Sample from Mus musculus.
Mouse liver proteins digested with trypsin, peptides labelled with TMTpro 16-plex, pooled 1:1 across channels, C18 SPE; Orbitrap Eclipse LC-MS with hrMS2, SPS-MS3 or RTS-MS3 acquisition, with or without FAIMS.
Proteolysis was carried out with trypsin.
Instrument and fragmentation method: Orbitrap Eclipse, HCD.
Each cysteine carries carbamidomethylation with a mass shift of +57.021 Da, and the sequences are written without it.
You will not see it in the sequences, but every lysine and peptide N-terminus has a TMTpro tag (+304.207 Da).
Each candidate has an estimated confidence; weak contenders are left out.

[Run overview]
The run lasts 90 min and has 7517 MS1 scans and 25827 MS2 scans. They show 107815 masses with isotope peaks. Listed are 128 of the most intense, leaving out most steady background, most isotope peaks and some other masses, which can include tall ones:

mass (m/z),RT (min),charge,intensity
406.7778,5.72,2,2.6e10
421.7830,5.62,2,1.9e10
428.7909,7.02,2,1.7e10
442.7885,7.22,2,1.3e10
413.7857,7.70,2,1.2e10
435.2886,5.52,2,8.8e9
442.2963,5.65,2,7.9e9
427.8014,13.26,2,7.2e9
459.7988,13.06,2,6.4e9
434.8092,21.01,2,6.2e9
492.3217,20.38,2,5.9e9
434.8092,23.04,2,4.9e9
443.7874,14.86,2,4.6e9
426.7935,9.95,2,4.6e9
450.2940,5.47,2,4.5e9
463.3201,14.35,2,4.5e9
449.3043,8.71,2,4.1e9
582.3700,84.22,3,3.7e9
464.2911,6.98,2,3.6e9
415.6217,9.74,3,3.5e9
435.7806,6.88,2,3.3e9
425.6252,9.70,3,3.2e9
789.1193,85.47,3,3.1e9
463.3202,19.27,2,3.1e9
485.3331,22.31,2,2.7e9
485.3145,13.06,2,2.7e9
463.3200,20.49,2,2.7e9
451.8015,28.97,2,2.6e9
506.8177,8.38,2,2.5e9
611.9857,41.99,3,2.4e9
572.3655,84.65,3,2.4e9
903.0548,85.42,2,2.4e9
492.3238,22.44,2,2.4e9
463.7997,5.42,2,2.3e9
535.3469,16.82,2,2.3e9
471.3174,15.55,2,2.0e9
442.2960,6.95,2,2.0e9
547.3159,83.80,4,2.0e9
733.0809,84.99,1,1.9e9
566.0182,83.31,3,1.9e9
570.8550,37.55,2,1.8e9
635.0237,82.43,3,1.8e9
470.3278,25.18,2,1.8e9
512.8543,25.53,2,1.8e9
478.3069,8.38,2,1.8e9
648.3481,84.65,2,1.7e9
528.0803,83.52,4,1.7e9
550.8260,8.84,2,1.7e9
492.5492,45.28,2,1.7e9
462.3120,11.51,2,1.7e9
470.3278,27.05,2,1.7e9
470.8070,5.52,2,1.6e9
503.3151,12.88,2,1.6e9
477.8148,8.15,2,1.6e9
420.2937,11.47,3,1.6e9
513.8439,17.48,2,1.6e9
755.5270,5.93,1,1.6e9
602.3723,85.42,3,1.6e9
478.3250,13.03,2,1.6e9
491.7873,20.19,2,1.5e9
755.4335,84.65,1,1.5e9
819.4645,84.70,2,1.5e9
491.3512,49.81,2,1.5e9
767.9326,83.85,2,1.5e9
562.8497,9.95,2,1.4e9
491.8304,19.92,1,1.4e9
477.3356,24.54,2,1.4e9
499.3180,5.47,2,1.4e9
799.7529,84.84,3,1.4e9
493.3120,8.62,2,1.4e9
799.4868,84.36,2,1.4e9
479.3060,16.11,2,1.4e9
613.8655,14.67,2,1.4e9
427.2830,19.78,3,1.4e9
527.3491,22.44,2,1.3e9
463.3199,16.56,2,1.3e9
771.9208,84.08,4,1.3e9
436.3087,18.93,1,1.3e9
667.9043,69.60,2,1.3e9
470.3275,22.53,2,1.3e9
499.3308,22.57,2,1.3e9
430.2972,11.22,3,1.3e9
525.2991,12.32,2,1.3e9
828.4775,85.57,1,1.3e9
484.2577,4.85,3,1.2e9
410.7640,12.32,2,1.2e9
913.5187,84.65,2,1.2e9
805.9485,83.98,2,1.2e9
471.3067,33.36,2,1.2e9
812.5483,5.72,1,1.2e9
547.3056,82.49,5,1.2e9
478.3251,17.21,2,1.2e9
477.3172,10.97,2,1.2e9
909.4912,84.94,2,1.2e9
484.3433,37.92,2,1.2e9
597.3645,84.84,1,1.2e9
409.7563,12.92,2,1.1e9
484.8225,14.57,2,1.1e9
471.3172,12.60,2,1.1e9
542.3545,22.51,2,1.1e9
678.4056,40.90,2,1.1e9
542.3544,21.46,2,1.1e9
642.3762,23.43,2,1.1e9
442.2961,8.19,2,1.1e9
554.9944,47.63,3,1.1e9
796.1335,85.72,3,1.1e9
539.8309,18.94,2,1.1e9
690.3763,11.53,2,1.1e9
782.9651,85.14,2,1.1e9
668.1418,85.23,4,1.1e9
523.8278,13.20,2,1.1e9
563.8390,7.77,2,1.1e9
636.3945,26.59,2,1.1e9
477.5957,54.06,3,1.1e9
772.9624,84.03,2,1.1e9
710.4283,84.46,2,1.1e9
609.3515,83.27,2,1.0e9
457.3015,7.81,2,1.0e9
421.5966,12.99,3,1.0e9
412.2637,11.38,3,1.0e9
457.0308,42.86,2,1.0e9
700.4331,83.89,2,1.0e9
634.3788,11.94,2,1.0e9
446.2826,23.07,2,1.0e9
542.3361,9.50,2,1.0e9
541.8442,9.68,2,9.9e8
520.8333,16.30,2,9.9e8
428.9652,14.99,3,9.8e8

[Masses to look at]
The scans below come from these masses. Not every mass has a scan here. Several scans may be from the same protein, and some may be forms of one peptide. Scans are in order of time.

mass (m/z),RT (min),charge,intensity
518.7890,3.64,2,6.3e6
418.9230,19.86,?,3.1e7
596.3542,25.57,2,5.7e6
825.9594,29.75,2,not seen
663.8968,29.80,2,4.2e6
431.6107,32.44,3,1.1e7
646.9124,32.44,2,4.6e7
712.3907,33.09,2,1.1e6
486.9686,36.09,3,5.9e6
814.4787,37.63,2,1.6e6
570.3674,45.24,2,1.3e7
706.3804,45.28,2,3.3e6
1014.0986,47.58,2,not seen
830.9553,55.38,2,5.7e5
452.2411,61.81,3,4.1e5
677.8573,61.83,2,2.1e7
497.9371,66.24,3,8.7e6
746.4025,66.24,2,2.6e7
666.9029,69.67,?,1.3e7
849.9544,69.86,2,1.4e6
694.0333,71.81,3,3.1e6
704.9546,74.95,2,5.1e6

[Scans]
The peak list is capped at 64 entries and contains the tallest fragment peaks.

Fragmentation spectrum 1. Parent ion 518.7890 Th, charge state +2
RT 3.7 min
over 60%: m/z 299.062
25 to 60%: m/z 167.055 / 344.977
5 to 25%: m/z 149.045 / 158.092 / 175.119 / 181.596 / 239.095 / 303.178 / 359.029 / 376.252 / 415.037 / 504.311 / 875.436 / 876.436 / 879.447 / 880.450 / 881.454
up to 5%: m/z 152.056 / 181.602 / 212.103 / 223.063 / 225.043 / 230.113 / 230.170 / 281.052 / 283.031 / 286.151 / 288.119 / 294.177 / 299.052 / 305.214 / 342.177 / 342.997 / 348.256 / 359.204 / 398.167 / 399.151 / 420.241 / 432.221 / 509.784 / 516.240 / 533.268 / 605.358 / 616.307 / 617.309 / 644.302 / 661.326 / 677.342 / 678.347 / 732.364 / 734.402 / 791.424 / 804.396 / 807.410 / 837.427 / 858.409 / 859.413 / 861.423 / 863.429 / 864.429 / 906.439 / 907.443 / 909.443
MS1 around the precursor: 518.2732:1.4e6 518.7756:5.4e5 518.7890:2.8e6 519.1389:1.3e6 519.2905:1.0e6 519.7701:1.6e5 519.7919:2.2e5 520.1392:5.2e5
Identified fragments:
175.119,y1
303.178,y3
432.221,y4
533.268,y5
661.326,y6
376.252,b1
504.311,b2
605.358,b3
734.402,b4
791.424,b5
158.092,y1-NH3
286.151,y3-NH3
516.240,y5-NH3
644.302,y6-NH3
348.256,a1
509.784,precursor-H2O++
305.214,intact tag
Rank 1: AQTEGAR
Certainty: 0.99
Lower-ranked matches: none
Protein: 2-aminomuconic semialdehyde dehydrogenase (Aldh8a1, Q8BH00)

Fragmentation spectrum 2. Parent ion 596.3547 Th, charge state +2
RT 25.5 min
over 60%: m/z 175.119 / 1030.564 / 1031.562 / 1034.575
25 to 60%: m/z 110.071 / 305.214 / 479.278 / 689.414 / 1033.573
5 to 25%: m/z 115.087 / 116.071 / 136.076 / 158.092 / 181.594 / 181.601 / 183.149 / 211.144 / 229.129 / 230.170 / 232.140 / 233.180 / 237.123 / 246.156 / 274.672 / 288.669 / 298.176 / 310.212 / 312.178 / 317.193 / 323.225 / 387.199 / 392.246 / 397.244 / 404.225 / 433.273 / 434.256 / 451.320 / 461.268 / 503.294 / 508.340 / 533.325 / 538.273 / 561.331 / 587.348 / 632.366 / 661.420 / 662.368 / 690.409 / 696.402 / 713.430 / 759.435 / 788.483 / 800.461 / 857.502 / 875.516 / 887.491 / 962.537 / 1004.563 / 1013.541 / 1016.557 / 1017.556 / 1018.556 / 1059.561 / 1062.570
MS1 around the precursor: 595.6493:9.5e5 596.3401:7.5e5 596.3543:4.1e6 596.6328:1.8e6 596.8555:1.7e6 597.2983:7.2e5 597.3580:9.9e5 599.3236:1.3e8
Identified fragments:
175.119,y1
246.156,y2
317.193,y3
404.225,y4
503.294,y5
713.430,y7
800.461,y8
392.246,b1
479.278,b2
689.414,b4
788.483,b5
875.516,b6
158.092,y1-NH3
229.129,y2-NH3
387.199,y4-NH3
696.402,y7-NH3
461.268,b2-H2O
857.502,b6-H2O
661.420,a4
587.348,precursor-H2O++
298.176,internal-SPL
310.212,internal-PLV
397.244,internal-SPLV
305.214,intact tag
Rank 1: SSPLVSAAR
Certainty: 0.99
Lower-ranked matches: none
Protein: von Willebrand factor A domain-containing protein 8 (Vwa8, Q8CC88)

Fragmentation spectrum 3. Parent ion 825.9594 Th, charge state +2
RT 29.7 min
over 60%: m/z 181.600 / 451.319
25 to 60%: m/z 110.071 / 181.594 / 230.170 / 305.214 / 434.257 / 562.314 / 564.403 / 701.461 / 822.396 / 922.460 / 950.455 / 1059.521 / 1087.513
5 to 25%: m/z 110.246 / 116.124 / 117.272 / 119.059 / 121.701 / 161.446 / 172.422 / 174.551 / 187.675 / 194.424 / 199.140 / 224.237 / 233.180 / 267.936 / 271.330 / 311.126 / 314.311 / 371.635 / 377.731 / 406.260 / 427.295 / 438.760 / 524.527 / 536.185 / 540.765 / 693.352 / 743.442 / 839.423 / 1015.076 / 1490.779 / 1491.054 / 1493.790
Identified fragments:
451.319,y1
564.403,y2
701.461,y3
434.257,b1
562.314,b2
693.352,b3
822.396,b4
950.455,b5
1087.513,b6
406.260,a1
922.460,a5
1059.521,a6
110.071,immonium H
305.214,intact tag
Rank 1: EQMEQHLK
Certainty: 0.99
Lower-ranked matches: none
Protein: Medium-chain acyl-CoA ligase ACSF2, mitochondrial (Acsf2, Q8VCW8)

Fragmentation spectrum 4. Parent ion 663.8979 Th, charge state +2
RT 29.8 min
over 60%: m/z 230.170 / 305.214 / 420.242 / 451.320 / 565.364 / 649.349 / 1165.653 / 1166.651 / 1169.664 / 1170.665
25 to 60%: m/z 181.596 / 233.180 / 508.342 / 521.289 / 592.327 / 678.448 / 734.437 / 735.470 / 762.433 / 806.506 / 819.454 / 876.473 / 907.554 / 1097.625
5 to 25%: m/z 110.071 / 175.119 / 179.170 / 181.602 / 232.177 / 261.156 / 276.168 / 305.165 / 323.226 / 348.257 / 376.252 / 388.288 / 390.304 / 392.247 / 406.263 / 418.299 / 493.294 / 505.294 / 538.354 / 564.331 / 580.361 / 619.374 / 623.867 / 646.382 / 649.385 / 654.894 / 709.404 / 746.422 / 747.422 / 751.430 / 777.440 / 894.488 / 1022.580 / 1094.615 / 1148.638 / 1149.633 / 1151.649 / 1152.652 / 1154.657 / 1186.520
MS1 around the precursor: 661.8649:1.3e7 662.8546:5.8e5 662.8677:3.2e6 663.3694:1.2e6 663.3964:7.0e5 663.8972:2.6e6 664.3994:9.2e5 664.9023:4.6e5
Identified fragments:
451.320,y1
508.342,y2
565.364,y3
678.448,y4
735.470,y5
806.506,y6
907.554,y7
420.242,b1
521.289,b2
592.327,b3
649.349,b4
762.433,b5
819.454,b6
876.473,b7
392.247,a1
493.294,a2
564.331,a3
734.437,a5
654.894,precursor-H2O++
305.214,intact tag
Rank 1: DTAGLGGK
Certainty: 0.99
Lower-ranked matches: none
Protein: von Willebrand factor A domain-containing protein 8 (Vwa8, Q8CC88)

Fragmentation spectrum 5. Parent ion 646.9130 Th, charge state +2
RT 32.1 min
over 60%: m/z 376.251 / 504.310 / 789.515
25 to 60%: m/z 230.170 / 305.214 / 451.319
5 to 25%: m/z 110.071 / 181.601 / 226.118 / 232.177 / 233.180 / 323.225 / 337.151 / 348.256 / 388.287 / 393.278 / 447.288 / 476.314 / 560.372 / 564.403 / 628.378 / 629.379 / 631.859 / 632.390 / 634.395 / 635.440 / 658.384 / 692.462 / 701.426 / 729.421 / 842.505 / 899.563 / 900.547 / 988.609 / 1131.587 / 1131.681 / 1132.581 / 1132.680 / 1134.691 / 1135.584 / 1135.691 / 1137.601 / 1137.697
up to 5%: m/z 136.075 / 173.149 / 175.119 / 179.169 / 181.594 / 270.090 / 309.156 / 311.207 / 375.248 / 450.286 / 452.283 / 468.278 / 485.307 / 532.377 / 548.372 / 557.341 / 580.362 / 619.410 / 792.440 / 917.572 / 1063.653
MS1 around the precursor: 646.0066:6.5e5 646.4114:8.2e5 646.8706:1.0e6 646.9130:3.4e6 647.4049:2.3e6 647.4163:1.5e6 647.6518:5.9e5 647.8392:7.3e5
Identified fragments:
451.319,y1
564.403,y2
635.440,y3
692.462,y4
789.515,y5
917.572,y6
376.251,b1
504.310,b2
658.384,b4
729.421,b5
842.505,b6
900.547,y6-NH3
348.256,a1
476.314,a2
701.426,a5
226.118,internal-QP
305.214,intact tag
Rank 1: AQPGALK
Certainty: 0.99
Lower-ranked matches: none
Protein: Medium-chain acyl-CoA ligase ACSF2, mitochondrial (Acsf2, Q8VCW8) (or a close relative)

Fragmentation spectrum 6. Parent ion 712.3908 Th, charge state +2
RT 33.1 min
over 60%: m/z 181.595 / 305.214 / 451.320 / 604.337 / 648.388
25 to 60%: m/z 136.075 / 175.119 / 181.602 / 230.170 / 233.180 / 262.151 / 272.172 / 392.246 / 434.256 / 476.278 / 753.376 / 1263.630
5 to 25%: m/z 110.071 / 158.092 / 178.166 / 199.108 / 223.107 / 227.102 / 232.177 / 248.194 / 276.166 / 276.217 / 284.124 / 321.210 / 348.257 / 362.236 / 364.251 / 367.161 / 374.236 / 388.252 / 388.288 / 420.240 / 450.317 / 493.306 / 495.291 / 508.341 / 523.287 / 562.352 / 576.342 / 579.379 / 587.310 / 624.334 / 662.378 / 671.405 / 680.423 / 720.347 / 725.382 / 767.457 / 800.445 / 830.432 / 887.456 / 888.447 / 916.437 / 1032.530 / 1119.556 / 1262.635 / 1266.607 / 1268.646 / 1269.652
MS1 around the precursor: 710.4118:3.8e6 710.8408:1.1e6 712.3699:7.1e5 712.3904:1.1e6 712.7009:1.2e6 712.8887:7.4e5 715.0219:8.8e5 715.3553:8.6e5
Identified fragments:
451.320,y1
508.341,y2
671.405,y3
800.445,y4
1032.530,y6
392.246,b1
523.287,b2
624.334,b3
753.376,b4
916.437,b5
364.251,a1
495.291,a2
725.382,a4
888.447,a5
136.075,immonium Y
305.214,intact tag
Rank 1: SMTEYGK
Certainty: 0.99
Lower-ranked matches: none
Protein: Apolipoprotein A-II (Apoa2, A7YL62)

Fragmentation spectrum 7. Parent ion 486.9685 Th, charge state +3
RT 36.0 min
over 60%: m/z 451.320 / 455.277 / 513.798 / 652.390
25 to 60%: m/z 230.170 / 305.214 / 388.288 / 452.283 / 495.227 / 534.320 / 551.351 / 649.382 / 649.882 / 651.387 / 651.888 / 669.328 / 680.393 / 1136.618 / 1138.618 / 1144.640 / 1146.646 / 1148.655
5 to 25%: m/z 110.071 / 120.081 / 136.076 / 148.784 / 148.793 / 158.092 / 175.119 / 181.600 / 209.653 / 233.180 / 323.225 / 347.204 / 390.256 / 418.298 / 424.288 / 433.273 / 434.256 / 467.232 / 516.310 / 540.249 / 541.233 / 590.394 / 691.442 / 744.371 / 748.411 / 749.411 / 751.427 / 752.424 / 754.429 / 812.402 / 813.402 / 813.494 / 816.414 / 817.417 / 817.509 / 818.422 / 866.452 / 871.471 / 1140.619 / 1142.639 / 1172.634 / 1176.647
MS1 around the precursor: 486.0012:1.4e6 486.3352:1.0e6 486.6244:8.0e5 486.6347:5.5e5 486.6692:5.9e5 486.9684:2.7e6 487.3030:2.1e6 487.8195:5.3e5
Identified fragments:
451.320,y1
390.256,y4++
452.283,b1
551.351,b2
680.393,b3
751.427,b4
590.394,y2-NH3
691.442,y3-NH3
424.288,a1
120.081,immonium F
305.214,intact tag
Rank 1: FVEATRK
Certainty: 0.95
Lower-ranked matches: none
Protein: 2-aminomuconic semialdehyde dehydrogenase (Aldh8a1, Q8BH00)

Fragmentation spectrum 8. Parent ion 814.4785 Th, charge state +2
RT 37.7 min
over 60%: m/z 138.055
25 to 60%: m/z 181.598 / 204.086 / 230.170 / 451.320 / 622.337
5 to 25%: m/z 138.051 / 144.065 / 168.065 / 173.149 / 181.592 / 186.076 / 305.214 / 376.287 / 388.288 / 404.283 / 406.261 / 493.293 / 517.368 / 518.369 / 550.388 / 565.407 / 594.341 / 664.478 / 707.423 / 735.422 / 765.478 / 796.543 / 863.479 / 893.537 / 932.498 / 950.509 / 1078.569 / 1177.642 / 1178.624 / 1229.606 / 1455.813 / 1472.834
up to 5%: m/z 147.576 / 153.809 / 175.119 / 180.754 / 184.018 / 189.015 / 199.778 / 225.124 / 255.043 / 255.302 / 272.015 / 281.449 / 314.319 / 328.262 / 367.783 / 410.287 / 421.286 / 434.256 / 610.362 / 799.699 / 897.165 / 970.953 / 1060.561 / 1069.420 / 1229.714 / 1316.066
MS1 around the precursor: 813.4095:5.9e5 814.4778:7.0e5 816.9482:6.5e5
Identified fragments:
451.320,y1
550.388,y2
765.478,y4
893.537,y5
406.261,b1
493.293,b2
622.337,b3
735.422,b4
863.479,b5
950.509,b6
1078.569,b7
1177.642,b8
932.498,b6-H2O
1060.561,b7-H2O
594.341,a3
707.423,a4
305.214,intact tag
Rank 1: TSEIQSQVK
Certainty: 0.99
Lower-ranked matches: none
Protein: a variant or close relative of Apolipoprotein A-II (Apoa2, A7YL62)

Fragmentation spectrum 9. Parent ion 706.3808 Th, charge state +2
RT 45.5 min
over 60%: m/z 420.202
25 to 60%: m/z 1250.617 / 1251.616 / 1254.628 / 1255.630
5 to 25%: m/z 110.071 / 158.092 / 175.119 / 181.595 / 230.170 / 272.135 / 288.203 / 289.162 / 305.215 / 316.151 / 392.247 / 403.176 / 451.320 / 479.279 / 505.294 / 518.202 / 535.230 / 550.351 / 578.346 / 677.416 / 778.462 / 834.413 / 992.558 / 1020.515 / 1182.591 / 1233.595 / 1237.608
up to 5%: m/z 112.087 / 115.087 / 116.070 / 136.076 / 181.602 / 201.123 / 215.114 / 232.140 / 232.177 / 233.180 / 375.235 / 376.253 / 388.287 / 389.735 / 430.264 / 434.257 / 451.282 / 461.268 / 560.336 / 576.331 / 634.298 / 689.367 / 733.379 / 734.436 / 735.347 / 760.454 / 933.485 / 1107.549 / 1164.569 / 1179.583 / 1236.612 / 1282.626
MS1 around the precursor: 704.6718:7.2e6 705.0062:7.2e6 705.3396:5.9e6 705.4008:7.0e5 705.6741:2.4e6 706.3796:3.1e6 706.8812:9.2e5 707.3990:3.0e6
Identified fragments:
175.119,y1
232.140,y2
289.162,y3
420.202,y4
535.230,y5
634.298,y6
735.347,y7
834.413,y8
933.485,y9
1020.515,y10
392.247,b1
479.279,b2
578.346,b3
677.416,b4
778.462,b5
992.558,b7
158.092,y1-NH3
215.114,y2-NH3
272.135,y3-NH3
403.176,y4-NH3
518.202,y5-NH3
461.268,b2-H2O
560.336,b3-H2O
760.454,b5-H2O
451.282,a2
550.351,a3
201.123,internal-VT
316.151,internal-TVD
112.087,immonium R-NH3
305.215,intact tag
Rank 1: SSVVTVDMGGR
Certainty: 0.99
Lower-ranked matches: none
Protein: von Willebrand factor A domain-containing protein 8 (Vwa8, Q8CC88)

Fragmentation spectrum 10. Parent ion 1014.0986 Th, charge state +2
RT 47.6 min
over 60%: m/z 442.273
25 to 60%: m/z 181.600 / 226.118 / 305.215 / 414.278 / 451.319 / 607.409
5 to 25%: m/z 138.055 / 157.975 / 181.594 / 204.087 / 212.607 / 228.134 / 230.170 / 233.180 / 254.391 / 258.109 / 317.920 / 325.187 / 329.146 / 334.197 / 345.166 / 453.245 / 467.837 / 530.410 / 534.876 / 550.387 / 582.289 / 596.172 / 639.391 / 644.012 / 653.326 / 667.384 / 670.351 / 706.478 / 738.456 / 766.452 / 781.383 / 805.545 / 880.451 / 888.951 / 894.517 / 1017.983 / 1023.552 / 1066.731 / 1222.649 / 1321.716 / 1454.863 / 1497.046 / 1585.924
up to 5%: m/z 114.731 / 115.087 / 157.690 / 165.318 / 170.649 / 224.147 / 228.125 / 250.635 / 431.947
Identified fragments:
451.319,y1
550.387,y2
607.409,y3
706.478,y4
805.545,y5
1585.924,y12
442.273,b1
667.384,b3
766.452,b4
894.517,b5
1023.552,b6
1222.649,b8
1321.716,b9
414.278,a1
639.391,a3
738.456,a4
226.118,internal-PQ
228.134,internal-QV
258.109,internal-QE
325.187,internal-PQV
329.146,internal-QEA
453.245,internal-PQVQ
582.289,internal-PQVQE
653.326,internal-PQVQEA
305.215,intact tag
Rank 1: HPQVQEAQVVGVK
Certainty: 0.99
Lower-ranked matches: none
Protein: Medium-chain acyl-CoA ligase ACSF2, mitochondrial (Acsf2, Q8VCW8)

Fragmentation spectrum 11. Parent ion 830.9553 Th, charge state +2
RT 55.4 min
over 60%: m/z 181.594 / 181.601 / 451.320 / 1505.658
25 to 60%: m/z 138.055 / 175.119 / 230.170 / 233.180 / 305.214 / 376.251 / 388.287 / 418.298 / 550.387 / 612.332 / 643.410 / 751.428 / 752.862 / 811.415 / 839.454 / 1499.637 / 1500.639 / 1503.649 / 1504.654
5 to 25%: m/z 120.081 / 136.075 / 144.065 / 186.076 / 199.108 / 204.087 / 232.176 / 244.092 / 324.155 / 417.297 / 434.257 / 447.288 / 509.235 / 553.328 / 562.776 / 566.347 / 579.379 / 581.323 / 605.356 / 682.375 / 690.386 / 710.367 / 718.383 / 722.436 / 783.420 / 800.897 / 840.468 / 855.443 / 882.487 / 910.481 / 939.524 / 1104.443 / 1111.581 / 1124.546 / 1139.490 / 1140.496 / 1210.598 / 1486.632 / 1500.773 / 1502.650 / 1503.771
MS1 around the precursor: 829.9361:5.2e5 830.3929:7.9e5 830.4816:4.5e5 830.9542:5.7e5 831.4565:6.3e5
Identified fragments:
451.320,y1
566.347,y2
751.428,y4
434.257,b1
581.323,b2
710.367,b3
811.415,b4
910.481,b5
1210.598,b8
553.328,a2
682.375,a3
783.420,a4
882.487,a5
120.081,immonium F
305.214,intact tag
Rank 1: T[Formyl]FETVGQDK
Certainty: 0.90
Lower-ranked matches: none
Protein: Medium-chain acyl-CoA ligase ACSF2, mitochondrial (Acsf2, Q8VCW8)

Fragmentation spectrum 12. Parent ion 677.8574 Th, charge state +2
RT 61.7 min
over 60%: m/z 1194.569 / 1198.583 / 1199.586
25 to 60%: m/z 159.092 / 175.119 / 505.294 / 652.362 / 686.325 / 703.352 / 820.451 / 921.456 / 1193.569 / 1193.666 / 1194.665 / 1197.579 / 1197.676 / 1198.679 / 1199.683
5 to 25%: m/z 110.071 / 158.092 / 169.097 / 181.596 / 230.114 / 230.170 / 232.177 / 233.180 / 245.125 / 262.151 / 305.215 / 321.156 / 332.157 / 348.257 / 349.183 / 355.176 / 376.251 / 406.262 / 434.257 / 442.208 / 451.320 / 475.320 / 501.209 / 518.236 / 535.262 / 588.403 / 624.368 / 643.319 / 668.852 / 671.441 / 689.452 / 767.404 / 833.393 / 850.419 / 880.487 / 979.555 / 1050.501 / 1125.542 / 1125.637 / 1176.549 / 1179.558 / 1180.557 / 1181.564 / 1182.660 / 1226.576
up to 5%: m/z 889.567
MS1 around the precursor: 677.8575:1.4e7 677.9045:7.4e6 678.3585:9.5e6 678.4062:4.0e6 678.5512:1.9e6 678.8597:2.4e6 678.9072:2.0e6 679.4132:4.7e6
Identified fragments:
175.119,y1
262.151,y2
349.183,y3
535.262,y4
703.352,y6
850.419,y7
921.456,y8
434.257,b1
505.294,b2
652.362,b3
820.451,b5
158.092,y1-NH3
245.125,y2-NH3
332.157,y3-NH3
518.236,y4-NH3
686.325,y6-NH3
833.393,y7-NH3
406.262,a1
624.368,a3
668.852,precursor-H2O++
355.176,internal-PAW
442.208,internal-PAWS
159.092,immonium W
305.215,intact tag
Rank 1: EAFPAWSSR
Certainty: 0.99
Lower-ranked matches: none
Protein: 2-aminomuconic semialdehyde dehydrogenase (Aldh8a1, Q8BH00)

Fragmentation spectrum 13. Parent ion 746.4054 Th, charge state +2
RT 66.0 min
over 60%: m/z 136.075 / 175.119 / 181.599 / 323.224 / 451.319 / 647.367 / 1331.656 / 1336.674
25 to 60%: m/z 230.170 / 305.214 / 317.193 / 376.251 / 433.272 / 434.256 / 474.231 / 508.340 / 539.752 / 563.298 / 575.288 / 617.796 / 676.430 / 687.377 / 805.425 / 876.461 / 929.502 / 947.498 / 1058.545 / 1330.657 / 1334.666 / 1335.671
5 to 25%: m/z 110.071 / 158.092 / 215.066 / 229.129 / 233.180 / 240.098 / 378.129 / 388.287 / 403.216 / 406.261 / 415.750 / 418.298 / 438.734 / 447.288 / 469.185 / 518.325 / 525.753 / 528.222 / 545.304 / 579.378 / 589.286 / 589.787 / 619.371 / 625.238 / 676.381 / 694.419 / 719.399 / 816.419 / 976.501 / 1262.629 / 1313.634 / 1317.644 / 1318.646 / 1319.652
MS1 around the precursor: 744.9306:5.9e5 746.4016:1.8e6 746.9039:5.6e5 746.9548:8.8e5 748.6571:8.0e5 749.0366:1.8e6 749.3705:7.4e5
Identified fragments:
175.119,y1
317.193,y3
545.304,y5
687.377,y7
816.419,y8
929.502,y9
1058.545,y10
434.256,b1
563.298,b2
676.381,b3
805.425,b4
876.461,b5
947.498,b6
158.092,y1-NH3
229.129,y2-NH3
406.261,a1
305.214,intact tag
Rank 1: EEIEAAVEAAR
Certainty: 0.99
Lower-ranked matches: none
Protein: 2-aminomuconic semialdehyde dehydrogenase (Aldh8a1, Q8BH00)

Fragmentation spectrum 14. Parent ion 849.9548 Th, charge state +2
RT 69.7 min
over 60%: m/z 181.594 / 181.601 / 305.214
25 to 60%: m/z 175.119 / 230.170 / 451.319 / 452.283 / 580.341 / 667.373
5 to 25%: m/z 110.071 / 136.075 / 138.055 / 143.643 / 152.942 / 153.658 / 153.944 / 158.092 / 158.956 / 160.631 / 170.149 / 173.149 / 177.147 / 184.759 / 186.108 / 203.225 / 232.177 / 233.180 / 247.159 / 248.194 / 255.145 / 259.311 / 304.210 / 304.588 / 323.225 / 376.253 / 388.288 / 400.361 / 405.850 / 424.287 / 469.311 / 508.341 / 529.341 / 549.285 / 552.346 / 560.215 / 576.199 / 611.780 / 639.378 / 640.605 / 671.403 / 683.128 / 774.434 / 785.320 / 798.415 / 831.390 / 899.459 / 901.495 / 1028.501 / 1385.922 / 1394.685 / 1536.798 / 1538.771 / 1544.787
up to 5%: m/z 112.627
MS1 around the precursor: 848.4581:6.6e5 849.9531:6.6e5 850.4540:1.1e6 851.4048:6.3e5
Relative to scan 6, this peptide measures about 275.13 Da heavier. Recurring here: scan 6's y1, y2 and y3. Moved by the same mass: scan 6's b1 to 667.373 (b3 here), b2 to 798.415 (b4 here), b3 to 899.459 (b5 here), b4 to 1028.501 (b6 here).
Identified fragments:
451.319,y1
508.341,y2
671.403,y3
901.495,y5
452.283,b1
580.341,b2
667.373,b3
798.415,b4
899.459,b5
1028.501,b6
424.287,a1
552.346,a2
639.378,a3
136.075,immonium Y
305.214,intact tag
Rank 1: FQSMTEYGK
Certainty: 0.99
Lower-ranked matches: none
Protein: Apolipoprotein A-II (Apoa2, A7YL62)

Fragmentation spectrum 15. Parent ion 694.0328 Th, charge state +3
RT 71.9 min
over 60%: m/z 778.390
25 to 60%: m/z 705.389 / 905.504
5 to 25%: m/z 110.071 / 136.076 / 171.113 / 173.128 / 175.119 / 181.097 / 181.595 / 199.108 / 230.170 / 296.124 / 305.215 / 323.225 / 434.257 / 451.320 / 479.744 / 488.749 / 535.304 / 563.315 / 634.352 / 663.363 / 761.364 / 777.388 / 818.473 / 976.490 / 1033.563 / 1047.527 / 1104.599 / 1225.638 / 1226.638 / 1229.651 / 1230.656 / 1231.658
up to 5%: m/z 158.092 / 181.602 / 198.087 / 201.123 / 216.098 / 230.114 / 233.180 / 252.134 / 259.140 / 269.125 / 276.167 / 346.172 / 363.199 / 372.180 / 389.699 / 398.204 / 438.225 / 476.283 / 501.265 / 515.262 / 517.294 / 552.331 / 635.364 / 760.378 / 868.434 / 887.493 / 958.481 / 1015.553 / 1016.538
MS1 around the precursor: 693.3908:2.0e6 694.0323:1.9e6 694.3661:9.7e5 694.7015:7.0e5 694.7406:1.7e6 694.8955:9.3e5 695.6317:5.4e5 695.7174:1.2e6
Identified fragments:
175.119,y1
276.167,y2
363.199,y3
476.283,y4
563.315,y5
634.352,y6
705.389,y7
818.473,y8
905.504,y9
1033.563,y10
1104.599,y11
434.257,b1
535.304,b2
663.363,b3
778.390,b4
976.490,b6
1047.527,b7
158.092,y1-NH3
259.140,y2-NH3
346.172,y3-NH3
887.493,y9-H2O
1015.553,y10-H2O
1016.538,y10-NH3
760.378,b4-H2O
761.364,b4-NH3
958.481,b6-H2O
635.364,a3
171.113,internal-PT-CO
173.128,internal-SL-CO
181.097,internal-PT-H2O
198.087,internal-QS-H2O
199.108,internal-PT
201.123,internal-SL
216.098,internal-QS
230.114,internal-TQ
398.204,internal-PTAQ
305.215,intact tag
Rank 1: ETQDPTAQSLAASLSTR
Certainty: 0.99
Lower-ranked matches: none
Protein: von Willebrand factor A domain-containing protein 8 (Vwa8, Q8CC88)

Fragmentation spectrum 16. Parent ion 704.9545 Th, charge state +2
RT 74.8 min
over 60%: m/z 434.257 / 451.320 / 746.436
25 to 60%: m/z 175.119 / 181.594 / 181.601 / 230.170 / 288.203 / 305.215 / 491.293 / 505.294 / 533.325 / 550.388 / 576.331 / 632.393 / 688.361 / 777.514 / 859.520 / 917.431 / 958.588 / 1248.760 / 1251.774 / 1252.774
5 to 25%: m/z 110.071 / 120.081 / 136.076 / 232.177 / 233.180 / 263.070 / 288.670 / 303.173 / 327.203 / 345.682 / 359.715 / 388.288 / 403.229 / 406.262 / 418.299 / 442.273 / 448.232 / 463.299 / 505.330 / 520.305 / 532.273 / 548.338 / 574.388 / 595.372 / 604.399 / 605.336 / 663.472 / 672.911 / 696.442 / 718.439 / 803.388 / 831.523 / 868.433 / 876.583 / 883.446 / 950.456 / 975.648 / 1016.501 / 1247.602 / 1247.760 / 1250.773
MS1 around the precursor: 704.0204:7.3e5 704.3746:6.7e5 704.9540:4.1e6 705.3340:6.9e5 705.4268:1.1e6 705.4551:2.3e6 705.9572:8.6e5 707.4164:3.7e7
Identified fragments:
451.320,y1
550.388,y2
663.472,y3
777.514,y4
876.583,y5
975.648,y6
434.257,b1
533.325,b2
632.393,b3
746.436,b4
859.520,b5
958.588,b6
406.262,a1
505.330,a2
604.399,a3
718.439,a4
831.523,a5
696.442,precursor-NH3++
327.203,internal-VNI
305.215,intact tag
Rank 1: EVVNIVK
Certainty: 0.99
Lower-ranked matches: none
Protein: von Willebrand factor A domain-containing protein 8 (Vwa8, Q8CC88)

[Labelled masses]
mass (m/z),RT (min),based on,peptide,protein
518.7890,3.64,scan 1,AQTEGAR,Aldh8a1
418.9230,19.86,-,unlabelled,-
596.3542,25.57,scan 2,SSPLVSAAR,Vwa8
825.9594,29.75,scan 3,EQMEQHLK,Acsf2
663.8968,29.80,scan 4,DTAGLGGK,Vwa8
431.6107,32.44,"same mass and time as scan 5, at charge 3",AQPGALK,Acsf2 (or a close relative)
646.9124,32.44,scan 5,AQPGALK,Acsf2 (or a close relative)
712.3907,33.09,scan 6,SMTEYGK,Apoa2
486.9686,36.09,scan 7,FVEATRK,Aldh8a1
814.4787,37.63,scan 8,TSEIQSQVK,a variant or close relative of Apoa2
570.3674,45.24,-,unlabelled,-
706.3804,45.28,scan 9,SSVVTVDMGGR,Vwa8
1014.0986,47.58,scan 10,HPQVQEAQVVGVK,Acsf2
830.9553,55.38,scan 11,T[Formyl]FETVGQDK,Acsf2
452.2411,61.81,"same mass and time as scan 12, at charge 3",EAFPAWSSR,Aldh8a1
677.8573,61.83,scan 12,EAFPAWSSR,Aldh8a1
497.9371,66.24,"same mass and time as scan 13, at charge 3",EEIEAAVEAAR,Aldh8a1
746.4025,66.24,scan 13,EEIEAAVEAAR,Aldh8a1
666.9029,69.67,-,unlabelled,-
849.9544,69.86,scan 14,FQSMTEYGK,Apoa2
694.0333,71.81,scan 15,ETQDPTAQSLAASLSTR,Vwa8
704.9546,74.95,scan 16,EVVNIVK,Vwa8

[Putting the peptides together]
- Scans 1, 7, 12 and 13: 4 peptides of 2-aminomuconic semialdehyde dehydrogenase (Aldh8a1, Q8BH00). These scans cover residues 45-64, 307-313 and 345-351 of its 487 residues.
- Scans 2, 4, 9, 15 and 16: 5 peptides of von Willebrand factor A domain-containing protein 8 (Vwa8, Q8CC88). These scans cover residues 497-505, 643-659, 978-984, 1496-1506 and 1577-1584 of its 1905 residues.
- Scans 3, 5, 10 and 11: 4 peptides of Medium-chain acyl-CoA ligase ACSF2, mitochondrial (Acsf2, Q8VCW8). These scans cover residues 200-206, 479-487, 532-544 and 607-614 of its 615 residues. 1 of the peptides could also come from a close relative.
- Scans 6, 8 and 14: 3 peptides of Apolipoprotein A-II (Apoa2, A7YL62) or of its close relatives.